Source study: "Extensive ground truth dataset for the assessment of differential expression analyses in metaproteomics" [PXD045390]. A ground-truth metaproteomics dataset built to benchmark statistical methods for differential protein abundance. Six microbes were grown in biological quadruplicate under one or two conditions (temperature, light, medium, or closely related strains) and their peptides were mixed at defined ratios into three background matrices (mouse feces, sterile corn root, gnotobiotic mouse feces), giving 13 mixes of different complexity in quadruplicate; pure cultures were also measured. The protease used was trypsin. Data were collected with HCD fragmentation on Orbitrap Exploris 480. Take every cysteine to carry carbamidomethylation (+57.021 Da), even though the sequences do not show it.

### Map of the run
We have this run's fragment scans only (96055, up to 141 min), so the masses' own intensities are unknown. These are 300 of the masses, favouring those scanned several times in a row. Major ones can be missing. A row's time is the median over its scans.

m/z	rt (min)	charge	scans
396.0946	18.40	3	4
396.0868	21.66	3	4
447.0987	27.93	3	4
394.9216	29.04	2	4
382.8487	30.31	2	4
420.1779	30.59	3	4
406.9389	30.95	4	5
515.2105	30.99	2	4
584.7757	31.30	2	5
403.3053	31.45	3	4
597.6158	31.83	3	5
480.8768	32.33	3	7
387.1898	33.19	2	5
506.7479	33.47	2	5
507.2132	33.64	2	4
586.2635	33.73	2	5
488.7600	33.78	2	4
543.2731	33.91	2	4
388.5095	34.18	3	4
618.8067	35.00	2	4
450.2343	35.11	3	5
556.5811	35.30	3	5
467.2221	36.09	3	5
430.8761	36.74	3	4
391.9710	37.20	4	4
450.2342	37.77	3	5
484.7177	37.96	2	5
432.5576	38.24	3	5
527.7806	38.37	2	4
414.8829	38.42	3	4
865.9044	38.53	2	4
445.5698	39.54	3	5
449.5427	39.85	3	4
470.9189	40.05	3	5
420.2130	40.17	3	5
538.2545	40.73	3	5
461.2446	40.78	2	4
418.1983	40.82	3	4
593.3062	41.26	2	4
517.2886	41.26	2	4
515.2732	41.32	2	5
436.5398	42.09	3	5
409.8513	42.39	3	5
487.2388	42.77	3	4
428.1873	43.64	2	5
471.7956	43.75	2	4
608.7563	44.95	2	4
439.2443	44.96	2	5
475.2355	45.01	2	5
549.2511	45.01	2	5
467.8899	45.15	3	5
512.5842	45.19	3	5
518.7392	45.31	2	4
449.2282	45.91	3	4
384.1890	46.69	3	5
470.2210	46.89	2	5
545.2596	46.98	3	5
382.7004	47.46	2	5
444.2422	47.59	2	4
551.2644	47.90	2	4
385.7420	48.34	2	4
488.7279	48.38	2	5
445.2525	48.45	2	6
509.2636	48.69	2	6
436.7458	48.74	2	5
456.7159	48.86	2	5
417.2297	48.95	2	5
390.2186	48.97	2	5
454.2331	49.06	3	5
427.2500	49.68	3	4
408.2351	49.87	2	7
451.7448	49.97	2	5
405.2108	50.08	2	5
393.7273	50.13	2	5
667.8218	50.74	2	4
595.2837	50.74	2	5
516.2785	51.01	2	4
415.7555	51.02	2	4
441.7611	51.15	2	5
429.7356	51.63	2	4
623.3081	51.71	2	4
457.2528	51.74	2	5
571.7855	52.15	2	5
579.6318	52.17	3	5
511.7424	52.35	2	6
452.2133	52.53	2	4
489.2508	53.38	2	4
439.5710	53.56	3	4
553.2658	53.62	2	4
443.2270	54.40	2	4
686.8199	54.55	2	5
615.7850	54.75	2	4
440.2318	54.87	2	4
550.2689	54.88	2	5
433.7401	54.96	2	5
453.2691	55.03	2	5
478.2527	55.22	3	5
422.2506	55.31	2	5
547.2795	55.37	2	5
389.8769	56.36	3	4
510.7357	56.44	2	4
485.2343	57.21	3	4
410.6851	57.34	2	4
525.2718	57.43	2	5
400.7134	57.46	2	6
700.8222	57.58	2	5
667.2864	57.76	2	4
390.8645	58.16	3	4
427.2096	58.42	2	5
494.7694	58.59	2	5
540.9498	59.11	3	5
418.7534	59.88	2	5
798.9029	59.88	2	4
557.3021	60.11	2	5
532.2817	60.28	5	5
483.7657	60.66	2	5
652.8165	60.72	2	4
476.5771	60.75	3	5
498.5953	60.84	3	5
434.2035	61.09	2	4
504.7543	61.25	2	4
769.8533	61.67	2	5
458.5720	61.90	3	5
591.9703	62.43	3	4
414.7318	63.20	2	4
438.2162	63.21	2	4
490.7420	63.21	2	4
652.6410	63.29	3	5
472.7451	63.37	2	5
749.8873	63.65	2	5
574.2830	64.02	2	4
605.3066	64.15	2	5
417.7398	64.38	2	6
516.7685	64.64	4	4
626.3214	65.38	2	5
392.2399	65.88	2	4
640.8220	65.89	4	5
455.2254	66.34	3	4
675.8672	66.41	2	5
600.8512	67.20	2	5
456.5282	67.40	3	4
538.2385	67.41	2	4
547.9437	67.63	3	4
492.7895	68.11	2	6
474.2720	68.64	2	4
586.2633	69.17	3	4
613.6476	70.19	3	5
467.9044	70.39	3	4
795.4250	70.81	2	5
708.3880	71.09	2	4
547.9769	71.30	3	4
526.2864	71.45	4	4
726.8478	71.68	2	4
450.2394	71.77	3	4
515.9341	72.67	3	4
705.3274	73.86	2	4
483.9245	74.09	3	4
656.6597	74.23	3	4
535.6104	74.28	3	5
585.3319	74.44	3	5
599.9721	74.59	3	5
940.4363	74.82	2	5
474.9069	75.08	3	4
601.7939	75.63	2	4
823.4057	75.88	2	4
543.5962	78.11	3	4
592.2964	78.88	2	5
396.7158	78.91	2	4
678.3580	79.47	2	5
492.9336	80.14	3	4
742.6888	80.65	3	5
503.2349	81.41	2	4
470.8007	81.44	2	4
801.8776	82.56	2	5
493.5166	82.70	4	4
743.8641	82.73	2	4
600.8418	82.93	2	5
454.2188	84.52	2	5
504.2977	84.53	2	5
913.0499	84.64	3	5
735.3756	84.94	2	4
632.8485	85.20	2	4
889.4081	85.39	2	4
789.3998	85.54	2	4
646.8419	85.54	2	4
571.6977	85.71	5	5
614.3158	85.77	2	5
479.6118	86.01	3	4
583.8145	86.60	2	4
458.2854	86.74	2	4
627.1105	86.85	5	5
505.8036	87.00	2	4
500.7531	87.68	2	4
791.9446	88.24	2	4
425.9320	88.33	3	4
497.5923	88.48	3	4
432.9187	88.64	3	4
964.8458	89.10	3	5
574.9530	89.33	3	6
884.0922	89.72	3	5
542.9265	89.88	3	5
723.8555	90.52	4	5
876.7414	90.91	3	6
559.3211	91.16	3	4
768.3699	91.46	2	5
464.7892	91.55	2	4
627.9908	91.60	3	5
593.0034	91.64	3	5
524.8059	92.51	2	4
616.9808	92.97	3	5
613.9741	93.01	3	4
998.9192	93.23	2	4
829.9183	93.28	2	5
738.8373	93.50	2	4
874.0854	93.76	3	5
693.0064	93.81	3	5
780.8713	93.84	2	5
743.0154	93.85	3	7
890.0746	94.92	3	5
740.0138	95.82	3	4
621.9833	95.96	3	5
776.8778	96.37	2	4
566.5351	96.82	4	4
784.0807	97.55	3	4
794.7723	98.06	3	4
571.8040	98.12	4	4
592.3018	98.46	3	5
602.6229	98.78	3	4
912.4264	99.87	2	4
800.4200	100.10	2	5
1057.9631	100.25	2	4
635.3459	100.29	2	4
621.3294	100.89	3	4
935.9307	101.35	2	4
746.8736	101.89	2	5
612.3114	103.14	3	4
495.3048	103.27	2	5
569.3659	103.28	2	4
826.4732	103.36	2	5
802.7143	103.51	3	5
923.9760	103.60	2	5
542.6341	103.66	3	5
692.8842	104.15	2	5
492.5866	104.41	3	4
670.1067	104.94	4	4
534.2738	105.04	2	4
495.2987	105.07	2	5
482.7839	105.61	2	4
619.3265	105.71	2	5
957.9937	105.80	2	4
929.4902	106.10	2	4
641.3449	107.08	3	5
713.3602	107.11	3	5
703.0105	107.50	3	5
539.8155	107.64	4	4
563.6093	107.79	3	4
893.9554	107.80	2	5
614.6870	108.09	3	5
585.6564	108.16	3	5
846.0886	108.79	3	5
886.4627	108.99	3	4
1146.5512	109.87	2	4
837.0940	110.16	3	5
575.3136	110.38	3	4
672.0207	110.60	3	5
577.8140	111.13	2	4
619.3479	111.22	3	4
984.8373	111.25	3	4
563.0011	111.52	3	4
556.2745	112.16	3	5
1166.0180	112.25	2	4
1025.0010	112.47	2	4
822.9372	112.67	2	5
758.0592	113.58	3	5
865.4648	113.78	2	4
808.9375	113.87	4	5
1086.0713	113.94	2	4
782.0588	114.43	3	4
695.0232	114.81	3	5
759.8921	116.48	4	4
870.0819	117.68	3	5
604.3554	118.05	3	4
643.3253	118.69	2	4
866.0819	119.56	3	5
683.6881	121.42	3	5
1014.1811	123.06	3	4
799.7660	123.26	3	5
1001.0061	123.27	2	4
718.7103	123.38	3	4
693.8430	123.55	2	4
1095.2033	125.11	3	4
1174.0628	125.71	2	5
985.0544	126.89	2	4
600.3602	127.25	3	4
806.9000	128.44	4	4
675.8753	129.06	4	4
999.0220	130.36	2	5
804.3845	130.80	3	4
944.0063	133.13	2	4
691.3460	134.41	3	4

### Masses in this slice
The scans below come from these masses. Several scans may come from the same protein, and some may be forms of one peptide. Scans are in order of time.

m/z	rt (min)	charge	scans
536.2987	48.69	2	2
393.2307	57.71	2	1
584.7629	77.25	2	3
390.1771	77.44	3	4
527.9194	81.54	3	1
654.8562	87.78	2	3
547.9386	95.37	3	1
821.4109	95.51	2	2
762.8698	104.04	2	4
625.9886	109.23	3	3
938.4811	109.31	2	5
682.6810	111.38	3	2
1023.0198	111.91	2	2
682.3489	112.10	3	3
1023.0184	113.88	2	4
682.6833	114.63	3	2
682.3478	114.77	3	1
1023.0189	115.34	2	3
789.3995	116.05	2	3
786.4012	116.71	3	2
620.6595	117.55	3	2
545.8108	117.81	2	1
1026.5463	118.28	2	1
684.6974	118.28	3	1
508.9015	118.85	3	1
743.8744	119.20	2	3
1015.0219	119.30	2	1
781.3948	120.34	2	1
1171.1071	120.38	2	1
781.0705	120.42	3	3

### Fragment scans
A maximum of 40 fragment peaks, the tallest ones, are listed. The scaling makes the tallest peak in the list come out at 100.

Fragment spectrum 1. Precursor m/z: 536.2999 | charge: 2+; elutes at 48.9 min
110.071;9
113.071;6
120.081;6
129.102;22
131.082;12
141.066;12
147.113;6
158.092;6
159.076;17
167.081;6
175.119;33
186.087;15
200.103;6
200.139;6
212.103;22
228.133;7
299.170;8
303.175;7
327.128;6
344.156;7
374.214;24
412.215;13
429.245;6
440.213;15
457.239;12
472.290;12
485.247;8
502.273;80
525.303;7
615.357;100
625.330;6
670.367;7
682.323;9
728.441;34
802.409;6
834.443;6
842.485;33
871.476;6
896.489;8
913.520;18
Annotated peaks: 615.36 (y5) | 502.27 (y4) | 728.44 (y6) | 175.12 (y1) | 842.49 (y7) | 374.21 (y3) | 212.10 (b3-H2O) | 913.52 (y8) | 159.08 (b2) | 186.09 (internal-AN) | 440.21 (b5-NH3) | 131.08 (a2) | 141.07 (b2-H2O) | 457.24 (b5) | 299.17 (internal-ANL) | 485.25 (y4-NH3) | 896.49 (y8-NH3) | 303.18 (y2) | 344.16 (b4) | 228.13 (internal-NL) | 327.13 (b4-NH3) | 200.14 (internal-NL-CO) | 429.25 (a5) | 200.10 (internal-QA) | 158.09 (y1-NH3)
Call: GTANLIQAQR
Reliability: 0.99
Source protein: 6-phosphogluconate dehydrogenase, decarboxylating (gnd, Q1MFH7, Rhizobium johnstonii)

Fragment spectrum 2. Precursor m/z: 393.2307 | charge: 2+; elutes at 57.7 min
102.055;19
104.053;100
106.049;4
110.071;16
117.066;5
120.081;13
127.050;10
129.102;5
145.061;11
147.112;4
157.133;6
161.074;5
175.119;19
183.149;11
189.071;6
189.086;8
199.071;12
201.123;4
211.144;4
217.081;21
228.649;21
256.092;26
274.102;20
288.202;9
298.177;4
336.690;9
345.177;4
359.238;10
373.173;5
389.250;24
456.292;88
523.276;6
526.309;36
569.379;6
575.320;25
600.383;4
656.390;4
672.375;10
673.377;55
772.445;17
Annotated peaks: 456.29 (y4) | 217.08 (b2) | 228.65 (y4²⁺) | 175.12 (y1) | 102.06 (a1) | 199.07 (b2-H2O) | 359.24 (y3) | 288.20 (y2) | 189.09 (a2) | 569.38 (y5) | 298.18 (internal-SIP)
Call: ESIPALR
Reliability: 0.98
Source protein: 6-phosphogluconate dehydrogenase, decarboxylating (gnd, Q1MFH7, Rhizobium johnstonii)
Probable co-eluting peptide: MGSEVFHTLR, 3+, precursor 392.87. Ions: 189.07 (b2) | 389.25 (y3) | 526.31 (y4) | 673.38 (y5) | 772.45 (y6)

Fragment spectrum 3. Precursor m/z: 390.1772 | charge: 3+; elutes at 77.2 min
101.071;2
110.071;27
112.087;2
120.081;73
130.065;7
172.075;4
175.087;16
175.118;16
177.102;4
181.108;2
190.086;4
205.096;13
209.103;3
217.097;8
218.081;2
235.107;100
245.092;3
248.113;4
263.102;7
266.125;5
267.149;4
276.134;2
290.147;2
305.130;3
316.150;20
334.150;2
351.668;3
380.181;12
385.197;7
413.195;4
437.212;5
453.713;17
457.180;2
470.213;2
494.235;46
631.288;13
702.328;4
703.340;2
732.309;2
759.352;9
Annotated peaks: 235.11 (a2) | 120.08 (imm. F) | 494.24 (y4) | 110.07 (imm. H) | 316.15 (y5²⁺) | 453.71 (y8²⁺) | 175.12 (y1) | 631.29 (y5) | 205.10 (internal-FG) | 380.18 (y7²⁺) | 759.35 (y7) | 263.10 (b2) | 437.21 (y3) | 266.13 (internal-GAH) | 702.33 (y6) | 413.20 (internal-FGAH) | 177.10 (internal-FG-CO) | 245.09 (b2-H2O) | 209.10 (internal-AH) | 351.67 (y6²⁺) | 112.09 (imm. R-NH3) | 457.18 (internal-HGFD) | 181.11 (internal-AH-CO) | 276.13 (internal-FGA) | 732.31 (b7) | 290.15 (y2)
Call: DFFGAHGFDR
Reliability: 0.99
Source protein: 6-phosphogluconate dehydrogenase, decarboxylating (gnd, Q1MFH7, Rhizobium johnstonii)

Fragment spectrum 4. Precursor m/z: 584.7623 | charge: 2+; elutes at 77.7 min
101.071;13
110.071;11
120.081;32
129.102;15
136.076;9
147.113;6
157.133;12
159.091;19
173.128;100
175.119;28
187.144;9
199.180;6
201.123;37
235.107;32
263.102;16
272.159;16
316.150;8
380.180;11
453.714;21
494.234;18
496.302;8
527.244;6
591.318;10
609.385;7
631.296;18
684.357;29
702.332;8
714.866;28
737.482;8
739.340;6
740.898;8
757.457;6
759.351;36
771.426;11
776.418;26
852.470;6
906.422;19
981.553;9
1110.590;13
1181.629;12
Same neutral mass as scan 3, at another charge and at about the same time. Recurring here: that scan's y1, y4, y5, y5²⁺, y6, y7, y7²⁺ and y8²⁺.
Annotated peaks: 759.35 (y7) | 235.11 (a2) | 120.08 (imm. F) | 175.12 (y1) | 453.71 (y8²⁺) | 906.42 (y8) | 631.30 (y5) | 494.23 (y4) | 263.10 (b2) | 110.07 (imm. H) | 380.18 (y7²⁺) | 702.33 (y6) | 316.15 (y5²⁺) | 527.24 (y9²⁺)
Call: DFFGAHGFDR
Reliability: 0.99
Source protein: 6-phosphogluconate dehydrogenase, decarboxylating (gnd, Q1MFH7, Rhizobium johnstonii)
Probable co-eluting peptide: TVAIWAEEDKLALHR, 3+, precursor 584.65. Ions: 201.12 (b2) | 272.16 (b3) | 496.30 (y4) | 609.39 (y5) | 737.48 (y6) | 981.55 (y8) | 1110.59 (y9) | 1181.63 (y10)

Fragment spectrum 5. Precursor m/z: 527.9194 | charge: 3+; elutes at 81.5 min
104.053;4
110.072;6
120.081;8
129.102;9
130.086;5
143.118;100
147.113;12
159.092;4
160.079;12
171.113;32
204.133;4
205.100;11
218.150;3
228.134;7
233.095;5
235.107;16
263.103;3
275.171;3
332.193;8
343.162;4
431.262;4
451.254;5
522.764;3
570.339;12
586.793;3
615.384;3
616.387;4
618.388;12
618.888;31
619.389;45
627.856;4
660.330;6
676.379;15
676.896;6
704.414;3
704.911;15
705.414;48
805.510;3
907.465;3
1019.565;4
Relative to scan 4, the neutral mass is about 413.23 Da heavier. Recurring here: that scan's b2. Moved by the same mass, divided by the ion's charge: that scan's y4 to 907.47 (y8 here), y5²⁺ to 522.76 (y9²⁺ here), y7²⁺ to 586.79 (y11²⁺ here), y8²⁺ to 660.33 (y12²⁺ here).
Annotated peaks: 235.11 (a2) | 147.11 (y1) | 570.34 (y5-H2O) | 129.10 (y1-H2O) | 120.08 (imm. F) | 660.33 (y12²⁺) | 110.07 (imm. H) | 130.09 (y1-NH3) | 204.13 (y2) | 263.10 (b2) | 586.79 (y11²⁺) | 907.47 (y8) | 522.76 (y9²⁺)
Call: DFFGAHGFDRLDGK
Reliability: 0.90
Source protein: 6-phosphogluconate dehydrogenase, decarboxylating (gnd, Q1MFH7, Rhizobium johnstonii)

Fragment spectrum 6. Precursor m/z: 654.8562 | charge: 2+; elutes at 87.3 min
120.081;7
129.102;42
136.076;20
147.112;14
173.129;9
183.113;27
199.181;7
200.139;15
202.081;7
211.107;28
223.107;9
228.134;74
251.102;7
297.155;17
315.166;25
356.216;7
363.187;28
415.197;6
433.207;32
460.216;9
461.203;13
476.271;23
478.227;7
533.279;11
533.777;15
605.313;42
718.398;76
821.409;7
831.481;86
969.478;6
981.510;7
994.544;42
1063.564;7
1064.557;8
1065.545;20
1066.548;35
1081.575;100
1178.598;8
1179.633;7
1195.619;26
Annotated peaks: 1081.58 (y9) | 831.48 (y7) | 718.40 (y6) | 228.13 (b2) | 605.31 (y5) | 129.10 (y1-H2O) | 994.54 (y8) | 363.19 (y3) | 211.11 (b2-NH3) | 1195.62 (y10) | 315.17 (b3) | 476.27 (y4) | 136.08 (imm. Y) | 297.16 (b3-H2O) | 200.14 (a2) | 147.11 (y1) | 461.20 (b4-NH3) | 223.11 (internal-SY-CO) | 460.22 (b4-H2O) | 1178.60 (y10-NH3) | 1064.56 (y9-NH3) | 1063.56 (y9-H2O) | 202.08 (internal-NS) | 356.22 (internal-LIE) | 478.23 (b4) | 251.10 (internal-SY)
Call: LNSYLIEISEK
Reliability: 0.99
Source protein: 6-phosphogluconate dehydrogenase, decarboxylating (gnd, Q1MFH7, Rhizobium johnstonii)

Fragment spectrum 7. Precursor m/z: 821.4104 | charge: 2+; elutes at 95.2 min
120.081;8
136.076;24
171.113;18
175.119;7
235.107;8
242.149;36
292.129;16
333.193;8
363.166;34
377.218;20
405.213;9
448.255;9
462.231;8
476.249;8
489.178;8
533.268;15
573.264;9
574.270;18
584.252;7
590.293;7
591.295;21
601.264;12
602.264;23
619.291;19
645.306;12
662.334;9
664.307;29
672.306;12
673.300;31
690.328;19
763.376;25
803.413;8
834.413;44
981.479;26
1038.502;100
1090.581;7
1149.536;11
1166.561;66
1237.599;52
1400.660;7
Annotated peaks: 1038.50 (y10) | 1166.56 (y11) | 1237.60 (y12) | 834.41 (y8) | 242.15 (b3) | 363.17 (internal-YAQ) | 664.31 (y6) | 981.48 (y9) | 763.38 (y7) | 136.08 (imm. Y) | 377.22 (a4) | 171.11 (b2) | 292.13 (internal-GAY) | 533.27 (y5) | 1149.54 (y11-NH3) | 405.21 (b4) | 448.26 (a5) | 120.08 (imm. F) | 476.25 (b5) | 462.23 (y4) | 235.11 (internal-AY) | 1400.66 (y13) | 175.12 (y1)
Call: IGAYAQGFAVMAEASR
Reliability: 0.99
Source protein: 6-phosphogluconate dehydrogenase, decarboxylating (gnd, Q1MFH7, Rhizobium johnstonii)

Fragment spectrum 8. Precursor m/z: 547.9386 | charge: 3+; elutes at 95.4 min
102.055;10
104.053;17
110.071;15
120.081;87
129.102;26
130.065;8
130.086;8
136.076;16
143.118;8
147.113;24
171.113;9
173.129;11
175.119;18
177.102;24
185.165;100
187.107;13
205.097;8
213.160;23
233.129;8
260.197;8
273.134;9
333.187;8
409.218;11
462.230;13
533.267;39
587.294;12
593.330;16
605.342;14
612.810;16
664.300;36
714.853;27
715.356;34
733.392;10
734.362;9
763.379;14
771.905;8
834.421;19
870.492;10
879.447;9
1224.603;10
Same neutral mass as scan 7, at another charge and at about the same time. The peaks in common include scan 7's b2, y1, y4, y5, y6, y7 and y8.
Annotated peaks: 120.08 (imm. F) | 533.27 (y5) | 664.30 (y6) | 834.42 (y8) | 175.12 (y1) | 104.05 (imm. M) | 136.08 (imm. Y) | 763.38 (y7) | 462.23 (y4) | 587.29 (b6-NH3) | 102.06 (imm. E) | 879.45 (b9) | 171.11 (b2) | 143.12 (a2) | 333.19 (y3)
Call: IGAYAQGFAVMAEASR
Reliability: 0.99
Source protein: 6-phosphogluconate dehydrogenase, decarboxylating (gnd, Q1MFH7, Rhizobium johnstonii)

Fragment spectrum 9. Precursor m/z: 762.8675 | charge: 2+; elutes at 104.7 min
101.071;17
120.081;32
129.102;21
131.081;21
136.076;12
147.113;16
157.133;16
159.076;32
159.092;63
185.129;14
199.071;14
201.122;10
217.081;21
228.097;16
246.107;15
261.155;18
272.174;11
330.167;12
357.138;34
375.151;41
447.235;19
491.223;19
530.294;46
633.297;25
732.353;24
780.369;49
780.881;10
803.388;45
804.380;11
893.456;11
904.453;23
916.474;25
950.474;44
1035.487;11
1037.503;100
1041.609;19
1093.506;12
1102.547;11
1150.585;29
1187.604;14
Annotated peaks: 1037.50 (y9) | 159.09 (imm. W) | 780.37 (y6) | 950.47 (y8) | 375.15 (b4) | 357.14 (b4-H2O) | 120.08 (imm. F) | 159.08 (b2) | 1150.59 (y10) | 633.30 (y5) | 131.08 (a2) | 217.08 (internal-SE) | 129.10 (y1-H2O) | 447.24 (y3) | 261.16 (y2) | 228.10 (b3-H2O) | 147.11 (y1) | 246.11 (b3) | 199.07 (internal-SE-H2O) | 330.17 (internal-SEI) | 893.46 (y7) | 201.12 (internal-IS)
Call: SASEISGIFGEWNK
Reliability: 0.99
Source protein: 6-phosphogluconate dehydrogenase, decarboxylating (gnd, Q1MFH7, Rhizobium johnstonii)
Probable co-eluting peptide: VAQGLIYGENAAWIASDPAQSK, 3+, precursor 763.72. Ions: 530.29 (y5) | 732.35 (y7) | 803.39 (y8) | 916.47 (y9) | 1102.55 (y10) | 1187.60 (b12)

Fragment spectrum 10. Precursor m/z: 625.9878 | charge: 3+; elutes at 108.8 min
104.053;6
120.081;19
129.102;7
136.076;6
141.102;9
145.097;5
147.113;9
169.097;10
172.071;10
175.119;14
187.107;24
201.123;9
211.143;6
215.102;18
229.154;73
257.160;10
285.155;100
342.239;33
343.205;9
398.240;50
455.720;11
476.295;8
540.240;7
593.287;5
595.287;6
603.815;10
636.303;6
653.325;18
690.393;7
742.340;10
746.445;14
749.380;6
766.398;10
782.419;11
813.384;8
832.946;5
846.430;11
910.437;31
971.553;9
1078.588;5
Annotated peaks: 229.15 (y2-NH3) | 910.44 (y8) | 120.08 (imm. F) | 653.33 (b7) | 455.72 (y8²⁺) | 846.43 (y8-CH4SO) | 169.10 (b2) | 742.34 (y6) | 603.82 (y11-NH3²⁺) | 766.40 (b8) | 147.11 (y1) | 141.10 (a2) | 813.38 (y7) | 129.10 (y1-H2O) | 540.24 (b6) | 636.30 (b7-NH3) | 595.29 (y5) | 104.05 (imm. M) | 749.38 (b8-NH3)
Call: APDAANLIVTPAFSDM[+15.9949]VK
Reliability: 0.99
Source protein: 6-phosphogluconate dehydrogenase, decarboxylating (gnd, Q1MFH7, Rhizobium johnstonii)

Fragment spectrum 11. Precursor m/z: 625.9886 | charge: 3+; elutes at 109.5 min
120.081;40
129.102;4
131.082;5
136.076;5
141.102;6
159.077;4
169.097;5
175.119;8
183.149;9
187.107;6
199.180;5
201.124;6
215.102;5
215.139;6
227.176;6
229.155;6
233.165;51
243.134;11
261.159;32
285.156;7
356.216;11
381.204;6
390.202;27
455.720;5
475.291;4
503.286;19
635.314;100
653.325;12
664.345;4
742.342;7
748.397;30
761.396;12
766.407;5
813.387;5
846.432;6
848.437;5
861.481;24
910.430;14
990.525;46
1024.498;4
The same precursor as scan 10. Shared peaks include scan 10's b2, b7, b8, y6, y7, y8 and y8²⁺.
Annotated peaks: 635.31 (b7-H2O) | 120.08 (imm. F) | 748.40 (b8-H2O) | 910.43 (y8) | 761.40 (y14²⁺) | 653.33 (b7) | 742.34 (y6) | 846.43 (y8-CH4SO) | 201.12 (internal-VT) | 229.16 (y2-NH3) | 227.18 (internal-LI) | 141.10 (a2) | 199.18 (internal-LI-CO) | 766.41 (b8) | 455.72 (y8²⁺) | 169.10 (b2) | 813.39 (y7) | 129.10 (y1-H2O)
Call: APDAANLIVTPAFSDM[+15.9949]VK
Reliability: 0.90
Source protein: 6-phosphogluconate dehydrogenase, decarboxylating (gnd, Q1MFH7, Rhizobium johnstonii)
Probable co-eluting peptide: FLELLPYAER, 2+, precursor 625.84. Ions: 175.12 (y1) | 261.16 (b2) | 390.20 (b3) | 503.29 (b4) | 861.48 (y7) | 990.53 (y8)

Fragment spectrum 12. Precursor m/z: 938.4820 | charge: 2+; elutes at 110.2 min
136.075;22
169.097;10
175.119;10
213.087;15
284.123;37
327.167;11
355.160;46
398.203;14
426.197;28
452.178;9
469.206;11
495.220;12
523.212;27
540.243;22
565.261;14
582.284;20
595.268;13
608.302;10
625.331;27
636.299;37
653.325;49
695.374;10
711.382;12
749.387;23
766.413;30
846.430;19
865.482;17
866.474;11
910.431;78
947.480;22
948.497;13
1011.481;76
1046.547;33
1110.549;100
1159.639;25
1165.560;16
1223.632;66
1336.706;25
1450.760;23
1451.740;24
Same neutral mass as scan 11, in a different charge state. The peaks in common include that scan's b2, b7, b8 and y8.
Annotated peaks: 1110.55 (y10) | 910.43 (y8) | 1011.48 (y9) | 1223.63 (y11) | 653.33 (b7) | 355.16 (b4) | 284.12 (b3) | 636.30 (b7-NH3) | 1046.55 (b11-NH3) | 766.41 (b8) | 426.20 (b5) | 523.21 (b6-NH3) | 625.33 (a7) | 1336.71 (y12) | 1159.64 (y11-CH4SO) | 749.39 (b8-NH3) | 1450.76 (y13) | 947.48 (y9-CH4SO) | 540.24 (b6) | 582.28 (internal-PDAANL) | 846.43 (y8-CH4SO) | 865.48 (b9) | 213.09 (internal-PD) | 398.20 (a5) | 595.27 (y5) | 469.21 (internal-PDAAN) | 327.17 (a4) | 169.10 (b2)
Call: APDAANLIVTPAFSDM[+15.9949]VK
Reliability: 0.99
Source protein: 6-phosphogluconate dehydrogenase, decarboxylating (gnd, Q1MFH7, Rhizobium johnstonii)

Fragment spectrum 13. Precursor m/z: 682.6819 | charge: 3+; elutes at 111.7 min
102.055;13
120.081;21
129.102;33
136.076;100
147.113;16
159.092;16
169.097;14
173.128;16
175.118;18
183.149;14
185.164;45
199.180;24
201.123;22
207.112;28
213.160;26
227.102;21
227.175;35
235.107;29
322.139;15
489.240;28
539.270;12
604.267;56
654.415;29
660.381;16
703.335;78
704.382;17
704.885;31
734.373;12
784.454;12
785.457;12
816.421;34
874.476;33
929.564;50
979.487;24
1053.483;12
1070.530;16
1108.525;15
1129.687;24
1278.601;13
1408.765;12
Annotated peaks: 185.16 (a2) | 816.42 (y7-NH3) | 129.10 (y1-H2O) | 213.16 (b2) | 147.11 (y1) | 1278.60 (y12) | 734.37 (y6) | 539.27 (y9²⁺)
Call: VLAATDPVSGGPM[+15.9949]VDMILDK via the M+1 peak
Reliability: 0.85
Source protein: 6-phosphogluconate dehydrogenase, decarboxylating (gnd, Q1MFH7, Rhizobium johnstonii)

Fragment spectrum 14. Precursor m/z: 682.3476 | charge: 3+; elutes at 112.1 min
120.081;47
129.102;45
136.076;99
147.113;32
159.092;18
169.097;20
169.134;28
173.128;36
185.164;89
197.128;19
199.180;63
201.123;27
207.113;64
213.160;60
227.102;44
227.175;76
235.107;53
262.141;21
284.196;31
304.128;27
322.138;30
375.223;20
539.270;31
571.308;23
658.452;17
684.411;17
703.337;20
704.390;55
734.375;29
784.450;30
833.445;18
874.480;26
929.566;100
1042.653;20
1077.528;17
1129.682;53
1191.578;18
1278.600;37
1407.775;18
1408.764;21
Annotated peaks: 185.16 (a2) | 213.16 (b2) | 129.10 (y1-H2O) | 1278.60 (y12) | 147.11 (y1) | 539.27 (y9²⁺) | 284.20 (b3) | 734.38 (y6) | 571.31 (b6) | 262.14 (y2) | 375.22 (y3) | 833.45 (y7) | 1191.58 (y11) | 1077.53 (y9)
Call: VLAATDPVSGGPM[+15.9949]VDMILDK
Reliability: 0.99
Source protein: 6-phosphogluconate dehydrogenase, decarboxylating (gnd, Q1MFH7, Rhizobium johnstonii)
Probable co-eluting peptide: YASIGDVIVVSIK, 2+, precursor 682.39. Ions: 235.11 (b2) | 322.14 (b3) | 658.45 (y6) | 929.57 (y9) | 1042.65 (y10) | 1129.68 (y11)

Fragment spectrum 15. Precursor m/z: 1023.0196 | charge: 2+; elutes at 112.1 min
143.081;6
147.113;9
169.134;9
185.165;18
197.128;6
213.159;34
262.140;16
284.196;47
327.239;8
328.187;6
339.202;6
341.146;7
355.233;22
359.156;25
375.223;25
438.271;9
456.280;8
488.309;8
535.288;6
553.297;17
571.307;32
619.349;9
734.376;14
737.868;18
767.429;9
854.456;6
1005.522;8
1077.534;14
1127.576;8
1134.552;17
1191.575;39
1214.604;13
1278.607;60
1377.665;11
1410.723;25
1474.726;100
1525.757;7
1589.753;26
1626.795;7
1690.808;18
Same neutral mass as scan 14, at another charge and at about the same time. Shared peaks include that scan's b6, y1, y2, y3, y6, y9, y11 and y12.
Annotated peaks: 1474.73 (y14) | 1278.61 (y12) | 284.20 (b3) | 1191.58 (y11) | 213.16 (b2) | 571.31 (b6) | 1589.75 (y15) | 375.22 (y3) | 359.16 (internal-AATD) | 1410.72 (y14-CH4SO) | 355.23 (b4) | 1690.81 (y16) | 737.87 (y14²⁺) | 185.17 (a2) | 553.30 (b6-H2O) | 1134.55 (y10) | 262.14 (y2) | 734.38 (y6) | 1077.53 (y9) | 1214.60 (y12-CH4SO) | 1377.67 (y13) | 169.13 (internal-PV-CO) | 438.27 (b5-H2O) | 147.11 (y1) | 619.35 (y5) | 767.43 (b8) | 1127.58 (y11-CH4SO) | 488.31 (y4) | 327.24 (a4) | 456.28 (b5) | 1525.76 (y15-CH4SO) | 1626.80 (y16-CH4SO) | 854.46 (b9) | 143.08 (internal-AA) | 197.13 (internal-PV)
Call: VLAATDPVSGGPM[+15.9949]VDMILDK
Reliability: 0.99
Source protein: 6-phosphogluconate dehydrogenase, decarboxylating (gnd, Q1MFH7, Rhizobium johnstonii)

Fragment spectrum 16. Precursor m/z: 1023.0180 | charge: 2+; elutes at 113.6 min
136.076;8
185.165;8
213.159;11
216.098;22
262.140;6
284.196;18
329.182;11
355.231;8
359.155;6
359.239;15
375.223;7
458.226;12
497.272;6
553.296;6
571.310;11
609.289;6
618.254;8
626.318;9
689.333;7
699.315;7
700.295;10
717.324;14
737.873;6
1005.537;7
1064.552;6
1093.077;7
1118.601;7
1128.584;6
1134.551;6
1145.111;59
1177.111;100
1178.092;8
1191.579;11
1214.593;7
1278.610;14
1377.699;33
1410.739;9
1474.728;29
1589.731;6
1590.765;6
Same neutral mass as scan 14, at another charge. The peaks in common include that scan's b2, b3, b6, y2, y3, y11 and y12.
Annotated peaks: 1377.70 (y13) | 1474.73 (y14) | 284.20 (b3) | 1278.61 (y12) | 213.16 (b2) | 571.31 (b6) | 1191.58 (y11) | 355.23 (b4) | 185.17 (a2) | 375.22 (y3) | 689.33 (y13²⁺) | 1589.73 (y15) | 553.30 (b6-H2O) | 359.16 (internal-AATD) | 262.14 (y2) | 737.87 (y14²⁺) | 1134.55 (y10)
Call: VLAATDPVSGGPM[+15.9949]VDMILDK
Reliability: 0.50
Other possibilities: VLAATDPVSGGPMVDM[+15.9949]ILDK (0.45)
Source protein: 6-phosphogluconate dehydrogenase, decarboxylating (gnd, Q1MFH7, Rhizobium johnstonii)

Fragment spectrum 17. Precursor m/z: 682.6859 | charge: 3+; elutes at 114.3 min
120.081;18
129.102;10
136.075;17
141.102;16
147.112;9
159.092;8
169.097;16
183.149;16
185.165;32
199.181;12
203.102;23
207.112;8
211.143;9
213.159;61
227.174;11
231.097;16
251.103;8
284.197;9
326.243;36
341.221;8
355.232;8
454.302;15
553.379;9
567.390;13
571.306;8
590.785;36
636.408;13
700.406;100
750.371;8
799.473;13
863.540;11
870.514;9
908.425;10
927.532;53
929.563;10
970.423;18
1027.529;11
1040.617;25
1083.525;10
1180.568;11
Annotated peaks: 213.16 (b2) | 185.17 (a2) | 908.43 (y18-NH3²⁺) | 129.10 (y1-H2O) | 284.20 (b3) | 147.11 (y1) | 750.37 (y6) | 355.23 (b4) | 571.31 (b6)
Call: VLAATDPVSGGPMVDM[+15.9949]ILDK via the M+1 peak
Reliability: 0.80
Source protein: 6-phosphogluconate dehydrogenase, decarboxylating (gnd, Q1MFH7, Rhizobium johnstonii), if the peptide is right

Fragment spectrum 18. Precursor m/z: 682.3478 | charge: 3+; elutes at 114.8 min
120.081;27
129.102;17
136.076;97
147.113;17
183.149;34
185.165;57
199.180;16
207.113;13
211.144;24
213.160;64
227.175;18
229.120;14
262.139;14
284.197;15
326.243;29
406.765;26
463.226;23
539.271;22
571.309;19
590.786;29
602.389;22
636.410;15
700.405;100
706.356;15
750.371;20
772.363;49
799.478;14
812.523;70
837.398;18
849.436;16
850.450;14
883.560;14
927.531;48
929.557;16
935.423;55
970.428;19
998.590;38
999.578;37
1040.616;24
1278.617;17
The same precursor as scan 14, but 3 min later. A modification may sit on another residue here, which would move the fragments between the two sites. Shared peaks include scan 14's b2, b3, b6, y1, y2, y9²⁺ and y12.
Annotated peaks: 213.16 (b2) | 185.17 (a2) | 539.27 (y9²⁺) | 750.37 (y6) | 571.31 (b6) | 837.40 (y16-NH3²⁺) | 1278.62 (y12) | 129.10 (y1-H2O) | 147.11 (y1) | 849.44 (y7) | 284.20 (b3) | 262.14 (y2)
Call: VLAATDPVSGGPMVDM[+15.9949]ILDK
Reliability: 0.90
Source protein: 6-phosphogluconate dehydrogenase, decarboxylating (gnd, Q1MFH7, Rhizobium johnstonii)

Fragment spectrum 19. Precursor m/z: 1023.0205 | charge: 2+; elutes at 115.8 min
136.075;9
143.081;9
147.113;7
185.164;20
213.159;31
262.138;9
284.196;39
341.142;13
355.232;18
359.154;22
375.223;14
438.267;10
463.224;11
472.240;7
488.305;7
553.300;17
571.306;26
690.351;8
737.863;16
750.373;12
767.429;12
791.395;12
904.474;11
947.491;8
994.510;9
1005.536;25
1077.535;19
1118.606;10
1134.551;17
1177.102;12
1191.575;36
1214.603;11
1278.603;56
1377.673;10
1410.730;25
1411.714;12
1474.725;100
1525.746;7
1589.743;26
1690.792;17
Same precursor as scan 15, but 4 min later. A modification may sit on another residue here, which would move the fragments between the two sites. Shared peaks include that scan's y10, y11, y12, y13, y14, y14²⁺, y15 and y16.
Annotated peaks: 1474.73 (y14) | 1278.60 (y12) | 284.20 (b3) | 1191.58 (y11) | 213.16 (b2) | 571.31 (b6) | 1589.74 (y15) | 1410.73 (y14-CH4SO) | 359.15 (internal-AATD) | 185.16 (a2) | 1077.54 (y9) | 355.23 (b4) | 1690.79 (y16) | 553.30 (b6-H2O) | 1134.55 (y10) | 737.86 (y14²⁺) | 375.22 (y3) | 750.37 (y6) | 767.43 (b8) | 1214.60 (y12-CH4SO) | 1377.67 (y13) | 438.27 (b5-H2O) | 143.08 (internal-AA) | 262.14 (y2) | 1525.75 (y15-CH4SO) | 147.11 (y1) | 488.31 (y4)
Call: VLAATDPVSGGPMVDM[+15.9949]ILDK
Reliability: 0.90
Other possibilities: VLAATDPVSGGPM[+15.9949]VDMILDK (0.05)
Source protein: 6-phosphogluconate dehydrogenase, decarboxylating (gnd, Q1MFH7, Rhizobium johnstonii)

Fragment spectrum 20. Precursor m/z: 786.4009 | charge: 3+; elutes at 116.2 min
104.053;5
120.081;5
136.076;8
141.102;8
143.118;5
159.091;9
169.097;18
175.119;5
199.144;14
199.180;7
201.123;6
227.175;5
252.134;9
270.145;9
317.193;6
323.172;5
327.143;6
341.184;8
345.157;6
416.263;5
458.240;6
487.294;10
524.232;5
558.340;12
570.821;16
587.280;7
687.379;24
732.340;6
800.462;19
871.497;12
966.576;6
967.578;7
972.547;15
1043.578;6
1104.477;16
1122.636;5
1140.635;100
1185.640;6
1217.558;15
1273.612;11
Annotated peaks: 1140.64 (y12) | 687.38 (y7) | 800.46 (y8) | 169.10 (internal-PA) | 570.82 (y12²⁺) | 1104.48 (b10) | 1217.56 (b11) | 972.55 (y10) | 871.50 (y9) | 558.34 (y6) | 487.29 (y5) | 270.15 (internal-PAT) | 252.13 (internal-PAT-H2O) | 159.09 (imm. W) | 141.10 (internal-PA-CO) | 341.18 (internal-PATA) | 587.28 (b5) | 327.14 (b3-H2O) | 345.16 (b3) | 1043.58 (y11) | 458.24 (b4) | 317.19 (y3) | 175.12 (y1) | 1122.64 (y12-H2O) | 104.05 (imm. M) | 416.26 (y4)
Call: WSAIEAQNM[+15.9949]GIPATAIEAAVAAR
Reliability: 0.99
Source protein: 6-phosphogluconate dehydrogenase, decarboxylating (gnd, Q1MFH7, Rhizobium johnstonii)

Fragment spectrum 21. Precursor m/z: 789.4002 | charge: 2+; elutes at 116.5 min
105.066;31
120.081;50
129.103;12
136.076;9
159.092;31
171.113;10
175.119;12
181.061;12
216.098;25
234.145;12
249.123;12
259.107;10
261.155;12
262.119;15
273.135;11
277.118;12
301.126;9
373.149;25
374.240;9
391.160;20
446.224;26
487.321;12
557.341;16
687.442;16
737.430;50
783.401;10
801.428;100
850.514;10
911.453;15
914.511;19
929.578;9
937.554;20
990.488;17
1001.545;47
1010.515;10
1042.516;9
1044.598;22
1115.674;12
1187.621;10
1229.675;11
Annotated peaks: 801.43 (y7) | 120.08 (imm. F) | 737.43 (y7-CH4SO) | 1001.55 (y9) | 159.09 (imm. W) | 373.15 (b3-H2O) | 391.16 (b3) | 914.51 (y8) | 557.34 (y5) | 262.12 (internal-FN) | 249.12 (a2) | 277.12 (b2) | 175.12 (y1) | 850.51 (y8-CH4SO) | 1187.62 (y10) | 259.11 (b2-H2O)
Call: EFNWSLPM[+15.9949]PTIAR
Reliability: 0.90
Source protein: 6-phosphogluconate dehydrogenase, decarboxylating (gnd, Q1MFH7, Rhizobium johnstonii)

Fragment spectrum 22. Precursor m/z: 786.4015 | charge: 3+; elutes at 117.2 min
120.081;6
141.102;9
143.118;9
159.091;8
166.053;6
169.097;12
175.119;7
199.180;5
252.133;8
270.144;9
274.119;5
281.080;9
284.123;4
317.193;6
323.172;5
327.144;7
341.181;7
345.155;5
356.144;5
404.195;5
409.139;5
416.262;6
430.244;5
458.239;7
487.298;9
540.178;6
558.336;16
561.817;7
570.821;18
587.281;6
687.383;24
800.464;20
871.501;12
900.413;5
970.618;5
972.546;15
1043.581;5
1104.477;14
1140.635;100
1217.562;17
The same precursor as scan 20. Recurring here: scan 20's y6, y7, y8, y9, y10, y11, y12 and y12²⁺.
Annotated peaks: 1140.64 (y12) | 687.38 (y7) | 800.46 (y8) | 570.82 (y12²⁺) | 1217.56 (b11) | 558.34 (y6) | 972.55 (y10) | 1104.48 (b10) | 169.10 (internal-PA) | 871.50 (y9) | 270.14 (internal-PAT) | 487.30 (y5) | 141.10 (internal-PA-CO) | 252.13 (internal-PAT-H2O) | 159.09 (imm. W) | 327.14 (b3-H2O) | 341.18 (internal-PATA) | 561.82 (y12-H2O²⁺) | 175.12 (y1) | 458.24 (b4) | 587.28 (b5) | 317.19 (y3) | 416.26 (y4) | 900.41 (b8) | 345.16 (b3) | 1043.58 (y11) | 430.24 (a4) | 274.12 (b2)
Call: WSAIEAQNM[+15.9949]GIPATAIEAAVAAR
Reliability: 0.99
Source protein: 6-phosphogluconate dehydrogenase, decarboxylating (gnd, Q1MFH7, Rhizobium johnstonii)

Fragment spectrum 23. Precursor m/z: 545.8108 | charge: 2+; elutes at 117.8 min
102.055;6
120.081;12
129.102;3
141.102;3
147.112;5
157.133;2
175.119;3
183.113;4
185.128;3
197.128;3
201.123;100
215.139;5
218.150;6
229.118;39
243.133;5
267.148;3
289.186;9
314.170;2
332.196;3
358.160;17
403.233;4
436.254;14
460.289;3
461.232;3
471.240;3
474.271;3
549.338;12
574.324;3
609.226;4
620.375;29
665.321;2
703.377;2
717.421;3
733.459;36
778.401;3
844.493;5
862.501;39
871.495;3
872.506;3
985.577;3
Annotated peaks: 201.12 (a2) | 229.12 (b2) | 862.50 (y8) | 733.46 (y7) | 620.38 (y6) | 358.16 (b3) | 436.25 (y4) | 120.08 (imm. F) | 549.34 (y5) | 289.19 (y3) | 218.15 (y2) | 102.06 (imm. E) | 147.11 (y1) | 844.49 (y8-H2O) | 243.13 (internal-LE) | 215.14 (internal-LE-CO) | 403.23 (internal-ALFA) | 332.20 (internal-ALF) | 129.10 (y1-H2O) | 185.13 (internal-LA) | 471.24 (b4) | 157.13 (internal-LA-CO) | 314.17 (internal-ELA)
Call: DLELALFAAK
Reliability: 0.99
Source protein: 6-phosphogluconate dehydrogenase, decarboxylating (gnd, Q1MFH7, Rhizobium johnstonii)

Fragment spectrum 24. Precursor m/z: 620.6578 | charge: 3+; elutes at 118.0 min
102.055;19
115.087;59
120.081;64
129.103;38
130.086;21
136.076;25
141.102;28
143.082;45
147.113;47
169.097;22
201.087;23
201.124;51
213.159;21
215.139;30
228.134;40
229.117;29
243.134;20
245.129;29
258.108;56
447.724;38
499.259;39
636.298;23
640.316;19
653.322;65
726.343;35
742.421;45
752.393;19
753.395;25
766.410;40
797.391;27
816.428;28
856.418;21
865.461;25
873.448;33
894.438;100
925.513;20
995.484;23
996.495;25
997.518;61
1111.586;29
Relative to scan 10, this peptide measures about 15.99 Da lighter. Recurring here: scan 10's b2, b7, b8 and y1. Shifted by that mass, divided by the ion's charge: that scan's y6 to 726.34, y7 to 797.39, y8 to 894.44, y8²⁺ to 447.72.
Annotated peaks: 894.44 (y8) | 653.32 (b7) | 120.08 (imm. F) | 115.09 (internal-AA-CO) | 258.11 (internal-DAA) | 201.12 (internal-VT) | 147.11 (y1) | 143.08 (internal-AA) | 228.13 (internal-NL) | 766.41 (b8) | 129.10 (y1-H2O) | 447.72 (y8²⁺) | 726.34 (y6) | 141.10 (a2) | 797.39 (y7) | 996.50 (y9 M+1) | 865.46 (b9) | 753.40 (y14²⁺) | 995.48 (y9) | 636.30 (b7-NH3) | 169.10 (b2) | 130.09 (y1-NH3) | 213.16 (internal-IV)
Call: APDAANLIVTPAFSDMVK
Reliability: 0.99
Source protein: 6-phosphogluconate dehydrogenase, decarboxylating (gnd, Q1MFH7, Rhizobium johnstonii)

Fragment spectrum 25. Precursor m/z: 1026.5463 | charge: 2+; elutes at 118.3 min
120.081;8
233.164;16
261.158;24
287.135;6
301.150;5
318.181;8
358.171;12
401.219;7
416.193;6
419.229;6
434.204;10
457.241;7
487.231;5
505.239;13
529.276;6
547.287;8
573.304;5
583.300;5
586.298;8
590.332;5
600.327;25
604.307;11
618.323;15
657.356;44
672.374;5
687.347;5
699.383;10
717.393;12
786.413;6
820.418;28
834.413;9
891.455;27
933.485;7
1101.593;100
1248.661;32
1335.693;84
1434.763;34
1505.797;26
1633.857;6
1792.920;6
Annotated peaks: 1101.59 (y10) | 1335.69 (y12) | 657.36 (y6) | 1434.76 (y13) | 1248.66 (y11) | 820.42 (y7) | 891.46 (y8) | 1505.80 (y14) | 261.16 (b2) | 233.16 (a2) | 618.32 (b6) | 358.17 (internal-GTQA) | 717.39 (b7) | 699.38 (b7-H2O) | 434.20 (internal-FGTQ) | 120.08 (imm. F) | 318.18 (b3) | 547.29 (b5) | 401.22 (b4-H2O) | 933.49 (b9-H2O) | 529.28 (b5-H2O) | 1633.86 (y15) | 287.14 (internal-GTQ) | 786.41 (b8-H2O) | 419.23 (b4) | 590.33 (a6) | 301.15 (internal-TQA)
Call: IFGTQAVSFPIAYGPELNK
Reliability: 0.99
Source protein: 6-phosphogluconate dehydrogenase, decarboxylating (gnd, Q1MFH7, Rhizobium johnstonii)

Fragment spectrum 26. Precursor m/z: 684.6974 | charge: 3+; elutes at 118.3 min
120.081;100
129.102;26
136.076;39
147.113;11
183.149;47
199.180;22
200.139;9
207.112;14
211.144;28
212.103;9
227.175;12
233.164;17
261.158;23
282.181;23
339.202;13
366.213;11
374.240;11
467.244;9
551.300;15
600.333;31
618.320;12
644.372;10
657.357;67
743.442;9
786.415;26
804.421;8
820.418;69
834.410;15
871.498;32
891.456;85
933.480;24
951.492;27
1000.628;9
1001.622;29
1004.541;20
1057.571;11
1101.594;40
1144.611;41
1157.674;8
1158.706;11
Same neutral mass as scan 25, in a different charge state and at about the same time. Shared peaks include scan 25's b2, b6, y6, y7, y8 and y10.
Annotated peaks: 120.08 (imm. F) | 891.46 (y8) | 820.42 (y7) | 657.36 (y6) | 183.15 (internal-PI-CO) | 1144.61 (b11-NH3) | 1101.59 (y10) | 136.08 (imm. Y) | 600.33 (y5) | 211.14 (internal-PI) | 951.49 (b9) | 129.10 (y1-H2O) | 786.42 (b8-H2O) | 933.48 (b9-H2O) | 261.16 (b2) | 282.18 (internal-PIA) | 1004.54 (y9) | 233.16 (a2) | 551.30 (y10²⁺) | 618.32 (b6) | 374.24 (y3) | 147.11 (y1) | 804.42 (b8)
Call: IFGTQAVSFPIAYGPELNK
Reliability: 0.99
Source protein: 6-phosphogluconate dehydrogenase, decarboxylating (gnd, Q1MFH7, Rhizobium johnstonii)

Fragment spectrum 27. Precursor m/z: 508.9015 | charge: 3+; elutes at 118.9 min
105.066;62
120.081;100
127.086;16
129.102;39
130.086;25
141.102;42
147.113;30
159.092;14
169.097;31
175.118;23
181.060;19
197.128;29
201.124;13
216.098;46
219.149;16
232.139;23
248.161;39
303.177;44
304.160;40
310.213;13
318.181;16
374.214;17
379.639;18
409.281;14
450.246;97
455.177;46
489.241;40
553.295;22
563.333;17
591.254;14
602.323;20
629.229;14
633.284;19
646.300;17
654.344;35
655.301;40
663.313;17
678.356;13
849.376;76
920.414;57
Annotated peaks: 120.08 (imm. F) | 216.10 (b2) | 655.30 (y11²⁺) | 248.16 (y2) | 129.10 (y1-H2O) | 654.34 (y6) | 147.11 (y1) | 130.09 (y1-NH3) | 553.30 (y5) | 646.30 (y11-H2O²⁺) | 629.23 (b5)
Call: SQFLDEITSAFTK and a calcium ion in place of two protons (+37.947 Da), position not fixed by the fragments
Reliability: 0.90
Source protein: 6-phosphogluconate dehydrogenase, decarboxylating (gnd, Q1MFH7, Rhizobium johnstonii)

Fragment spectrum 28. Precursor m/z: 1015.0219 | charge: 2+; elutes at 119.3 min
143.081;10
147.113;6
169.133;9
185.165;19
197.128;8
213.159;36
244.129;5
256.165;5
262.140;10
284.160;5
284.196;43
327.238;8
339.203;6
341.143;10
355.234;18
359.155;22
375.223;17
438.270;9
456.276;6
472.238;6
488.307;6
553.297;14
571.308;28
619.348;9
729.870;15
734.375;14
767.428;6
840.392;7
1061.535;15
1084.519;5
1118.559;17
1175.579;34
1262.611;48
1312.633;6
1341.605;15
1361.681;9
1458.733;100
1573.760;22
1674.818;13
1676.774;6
Relative to scan 14, the neutral mass is about 15.99 Da lighter. Shared peaks include that scan's b2, b3, b6, y1, y2, y3 and y6. Moved by the same mass: that scan's y9 to 1061.54, y11 to 1175.58, y12 to 1262.61.
Annotated peaks: 1458.73 (y14) | 1262.61 (y12) | 284.20 (b3) | 213.16 (b2) | 1175.58 (y11) | 571.31 (b6) | 1573.76 (y15) | 359.16 (internal-AATD) | 185.17 (a2) | 355.23 (b4) | 375.22 (y3) | 1118.56 (y10) | 1061.54 (y9) | 729.87 (y14²⁺) | 734.38 (y6) | 553.30 (b6-H2O) | 1674.82 (y16) | 262.14 (y2) | 143.08 (internal-AA) | 1361.68 (y13) | 438.27 (b5-H2O) | 619.35 (y5) | 169.13 (internal-PV-CO) | 197.13 (internal-PV) | 327.24 (a4) | 147.11 (y1) | 488.31 (y4) | 767.43 (b8) | 456.28 (b5) | 244.13 (y2-H2O) | 256.17 (internal-LAA) | 284.16 (internal-PVS)
Call: VLAATDPVSGGPMVDMILDK
Reliability: 0.99
Source protein: 6-phosphogluconate dehydrogenase, decarboxylating (gnd, Q1MFH7, Rhizobium johnstonii)

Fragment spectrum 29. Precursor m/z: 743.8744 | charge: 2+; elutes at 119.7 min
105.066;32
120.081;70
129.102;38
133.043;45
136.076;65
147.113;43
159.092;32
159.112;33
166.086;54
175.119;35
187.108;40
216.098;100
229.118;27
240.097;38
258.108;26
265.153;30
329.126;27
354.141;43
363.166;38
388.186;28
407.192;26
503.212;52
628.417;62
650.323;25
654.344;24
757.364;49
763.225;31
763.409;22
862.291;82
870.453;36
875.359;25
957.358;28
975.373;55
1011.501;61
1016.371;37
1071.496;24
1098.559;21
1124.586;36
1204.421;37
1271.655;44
Against scan 27, this peptide measures about 37.95 Da lighter. Shared peaks include that scan's b2, y1 and y6.
Annotated peaks: 216.10 (b2) | 120.08 (imm. F) | 1011.50 (y9) | 1271.66 (y11) | 147.11 (y1) | 363.17 (b3) | 129.10 (y1-H2O) | 1124.59 (y10) | 407.19 (internal-TSAF) | 654.34 (y6)
Call: SQFLDEITSAFTK
Reliability: 0.90
Source protein: 6-phosphogluconate dehydrogenase, decarboxylating (gnd, Q1MFH7, Rhizobium johnstonii)

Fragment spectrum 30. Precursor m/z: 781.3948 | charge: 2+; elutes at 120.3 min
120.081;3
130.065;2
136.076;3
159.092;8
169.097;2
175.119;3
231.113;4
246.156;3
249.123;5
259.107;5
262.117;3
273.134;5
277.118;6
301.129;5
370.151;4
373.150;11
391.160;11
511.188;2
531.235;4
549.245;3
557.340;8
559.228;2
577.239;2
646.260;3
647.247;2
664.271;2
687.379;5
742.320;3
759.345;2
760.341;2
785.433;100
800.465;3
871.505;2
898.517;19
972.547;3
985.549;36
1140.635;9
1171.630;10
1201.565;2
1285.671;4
Relative to scan 21, this peptide measures about 16.01 Da lighter. Shared peaks include scan 21's b2, b3, y1 and y5. Shifted by that mass: scan 21's y7 to 785.43, y8 to 898.52, y9 to 985.55, y10 to 1171.63.
Annotated peaks: 785.43 (y7) | 985.55 (y9) | 898.52 (y8) | 373.15 (b3-H2O) | 391.16 (b3) | 1171.63 (y10) | 159.09 (imm. W) | 557.34 (y5) | 277.12 (b2) | 301.13 (internal-NW) | 249.12 (a2) | 273.13 (internal-NW-CO) | 259.11 (b2-H2O) | 1285.67 (y11) | 175.12 (y1) | 246.16 (y2) | 120.08 (imm. F) | 549.25 (a4) | 262.12 (internal-FN) | 646.26 (b5-H2O) | 577.24 (b4) | 759.35 (b6-H2O) | 559.23 (b4-H2O) | 647.25 (b5-NH3) | 664.27 (b5)
Call: EFNWSLPMPTIAR
Reliability: 0.99
Source protein: 6-phosphogluconate dehydrogenase, decarboxylating (gnd, Q1MFH7, Rhizobium johnstonii)
Probable co-eluting peptide: WSAIEAQNMGIPATAIEAAVAAR, 3+, precursor 781.07. Ions: 687.38 (y7) | 800.47 (y8) | 972.55 (y10) | 1140.64 (y12) | 1201.57 (b11)

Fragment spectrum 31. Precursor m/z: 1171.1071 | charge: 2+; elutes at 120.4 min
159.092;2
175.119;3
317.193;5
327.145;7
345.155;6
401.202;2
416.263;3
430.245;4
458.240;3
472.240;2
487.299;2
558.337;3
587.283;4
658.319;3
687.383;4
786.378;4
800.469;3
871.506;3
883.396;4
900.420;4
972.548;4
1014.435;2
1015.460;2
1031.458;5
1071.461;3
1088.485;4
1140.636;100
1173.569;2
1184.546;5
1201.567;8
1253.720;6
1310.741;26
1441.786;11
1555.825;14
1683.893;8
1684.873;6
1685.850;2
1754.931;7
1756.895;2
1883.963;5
Against scan 20, this peptide measures about 15.98 Da lighter. Shared peaks include that scan's y4, y5, y6, y7, y8, y9, y10 and y12. Shifted by that mass: scan 20's b10 to 1088.49, b11 to 1201.57.
Annotated peaks: 1140.64 (y12) | 1310.74 (y14) | 1555.83 (y16) | 1441.79 (y15) | 1683.89 (y17) | 1201.57 (b11) | 1754.93 (y18) | 327.15 (b3-H2O) | 345.16 (b3) | 1253.72 (y13) | 317.19 (y3) | 1883.96 (y19) | 1031.46 (b9) | 1184.55 (b11-NH3) | 687.38 (y7) | 972.55 (y10) | 1088.49 (b10) | 430.25 (a4) | 786.38 (b7) | 587.28 (b5) | 900.42 (b8) | 883.40 (b8-NH3) | 1071.46 (b10-NH3) | 871.51 (y9) | 558.34 (y6) | 658.32 (b6) | 458.24 (b4) | 800.47 (y8) | 416.26 (y4) | 175.12 (y1) | 159.09 (imm. W) | 1014.44 (b9-NH3) | 1173.57 (a11) | 487.30 (y5) | 401.20 (internal-SAIE)
Call: WSAIEAQNMGIPATAIEAAVAAR
Reliability: 0.99
Source protein: 6-phosphogluconate dehydrogenase, decarboxylating (gnd, Q1MFH7, Rhizobium johnstonii)

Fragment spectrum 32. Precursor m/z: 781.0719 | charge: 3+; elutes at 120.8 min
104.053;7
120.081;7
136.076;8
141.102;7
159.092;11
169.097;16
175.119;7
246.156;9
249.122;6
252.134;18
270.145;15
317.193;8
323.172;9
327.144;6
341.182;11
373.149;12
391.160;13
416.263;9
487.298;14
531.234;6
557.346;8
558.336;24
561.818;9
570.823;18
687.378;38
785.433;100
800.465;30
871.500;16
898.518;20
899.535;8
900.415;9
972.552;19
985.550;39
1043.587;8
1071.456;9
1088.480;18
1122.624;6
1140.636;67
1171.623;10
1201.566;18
Same neutral mass as scan 31, in a different charge state and at about the same time. Recurring here: scan 31's y4, y5, y6, y7, y8, y9, y10 and y12.
Annotated peaks: 1140.64 (y12) | 687.38 (y7) | 800.47 (y8) | 558.34 (y6) | 972.55 (y10) | 570.82 (y12²⁺) | 1201.57 (b11) | 1088.48 (b10) | 252.13 (internal-PAT-H2O) | 169.10 (internal-PA) | 871.50 (y9) | 270.15 (internal-PAT) | 487.30 (y5) | 341.18 (internal-PATA) | 159.09 (imm. W) | 900.42 (b8) | 416.26 (y4) | 1071.46 (b10-NH3) | 561.82 (y12-H2O²⁺) | 246.16 (y2) | 1043.59 (y11) | 317.19 (y3) | 104.05 (imm. M) | 141.10 (internal-PA-CO) | 175.12 (y1) | 1122.62 (y12-H2O) | 327.14 (b3-H2O)
Call: WSAIEAQNMGIPATAIEAAVAAR
Reliability: 0.99
Source protein: 6-phosphogluconate dehydrogenase, decarboxylating (gnd, Q1MFH7, Rhizobium johnstonii)
Probable co-eluting peptide: EFNWSLPMPTIAR, 2+, precursor 781.39. Ions: 391.16 (b3) | 785.43 (y7) | 898.52 (y8) | 985.55 (y9) | 1171.62 (y10)

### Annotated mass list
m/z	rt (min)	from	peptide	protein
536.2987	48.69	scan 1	GTANLIQAQR	gnd
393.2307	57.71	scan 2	ESIPALR	gnd
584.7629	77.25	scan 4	DFFGAHGFDR	gnd
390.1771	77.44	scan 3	DFFGAHGFDR	gnd
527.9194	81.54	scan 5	DFFGAHGFDRLDGK	gnd
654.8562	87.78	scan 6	LNSYLIEISEK	gnd
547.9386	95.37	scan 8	IGAYAQGFAVMAEASR	gnd
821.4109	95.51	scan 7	IGAYAQGFAVMAEASR	gnd
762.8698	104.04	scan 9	SASEISGIFGEWNK	gnd
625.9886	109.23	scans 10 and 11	APDAANLIVTPAFSDM[+15.9949]VK	gnd
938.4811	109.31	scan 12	APDAANLIVTPAFSDM[+15.9949]VK	gnd
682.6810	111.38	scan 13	VLAATDPVSGGPM[+15.9949]VDMILDK via the M+1 peak	gnd
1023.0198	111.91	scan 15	VLAATDPVSGGPM[+15.9949]VDMILDK	gnd
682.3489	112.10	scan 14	VLAATDPVSGGPM[+15.9949]VDMILDK	gnd
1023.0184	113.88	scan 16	VLAATDPVSGGPM[+15.9949]VDMILDK (site uncertain)	gnd
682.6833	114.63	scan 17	VLAATDPVSGGPMVDM[+15.9949]ILDK via the M+1 peak (uncertain)	gnd, if the peptide is right
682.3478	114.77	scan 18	VLAATDPVSGGPMVDM[+15.9949]ILDK	gnd
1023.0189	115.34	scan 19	VLAATDPVSGGPMVDM[+15.9949]ILDK (site uncertain)	gnd
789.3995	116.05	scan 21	EFNWSLPM[+15.9949]PTIAR	gnd
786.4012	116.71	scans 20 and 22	WSAIEAQNM[+15.9949]GIPATAIEAAVAAR	gnd
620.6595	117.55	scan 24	APDAANLIVTPAFSDMVK	gnd
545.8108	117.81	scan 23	DLELALFAAK	gnd
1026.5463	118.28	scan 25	IFGTQAVSFPIAYGPELNK	gnd
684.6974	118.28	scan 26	IFGTQAVSFPIAYGPELNK	gnd
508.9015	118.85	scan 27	SQFLDEITSAFTK and a calcium ion in place of two protons (+37.947 Da), position not fixed by the fragments	gnd
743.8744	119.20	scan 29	SQFLDEITSAFTK	gnd
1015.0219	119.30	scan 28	VLAATDPVSGGPMVDMILDK	gnd
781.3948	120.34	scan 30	EFNWSLPMPTIAR	gnd
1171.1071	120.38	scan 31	WSAIEAQNMGIPATAIEAAVAAR	gnd
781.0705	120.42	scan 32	WSAIEAQNMGIPATAIEAAVAAR	gnd

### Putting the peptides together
- Scans 1, 2, 3, 4, 5, 6, 7, 8, 9, 10, 11, 12, 13, 14, 15, 16, 18, 19, 20, 21, 22, 23, 24, 25, 26, 27, 28, 29, 30, 31 and 32: 14 peptides of 6-phosphogluconate dehydrogenase, decarboxylating (gnd, Q1MFH7, Rhizobium johnstonii). These scans cover residues 219-232, 235-265, 274-296, 311-368, 378-415 and 446-469 of its 483 residues. Scan 17 may belong here too.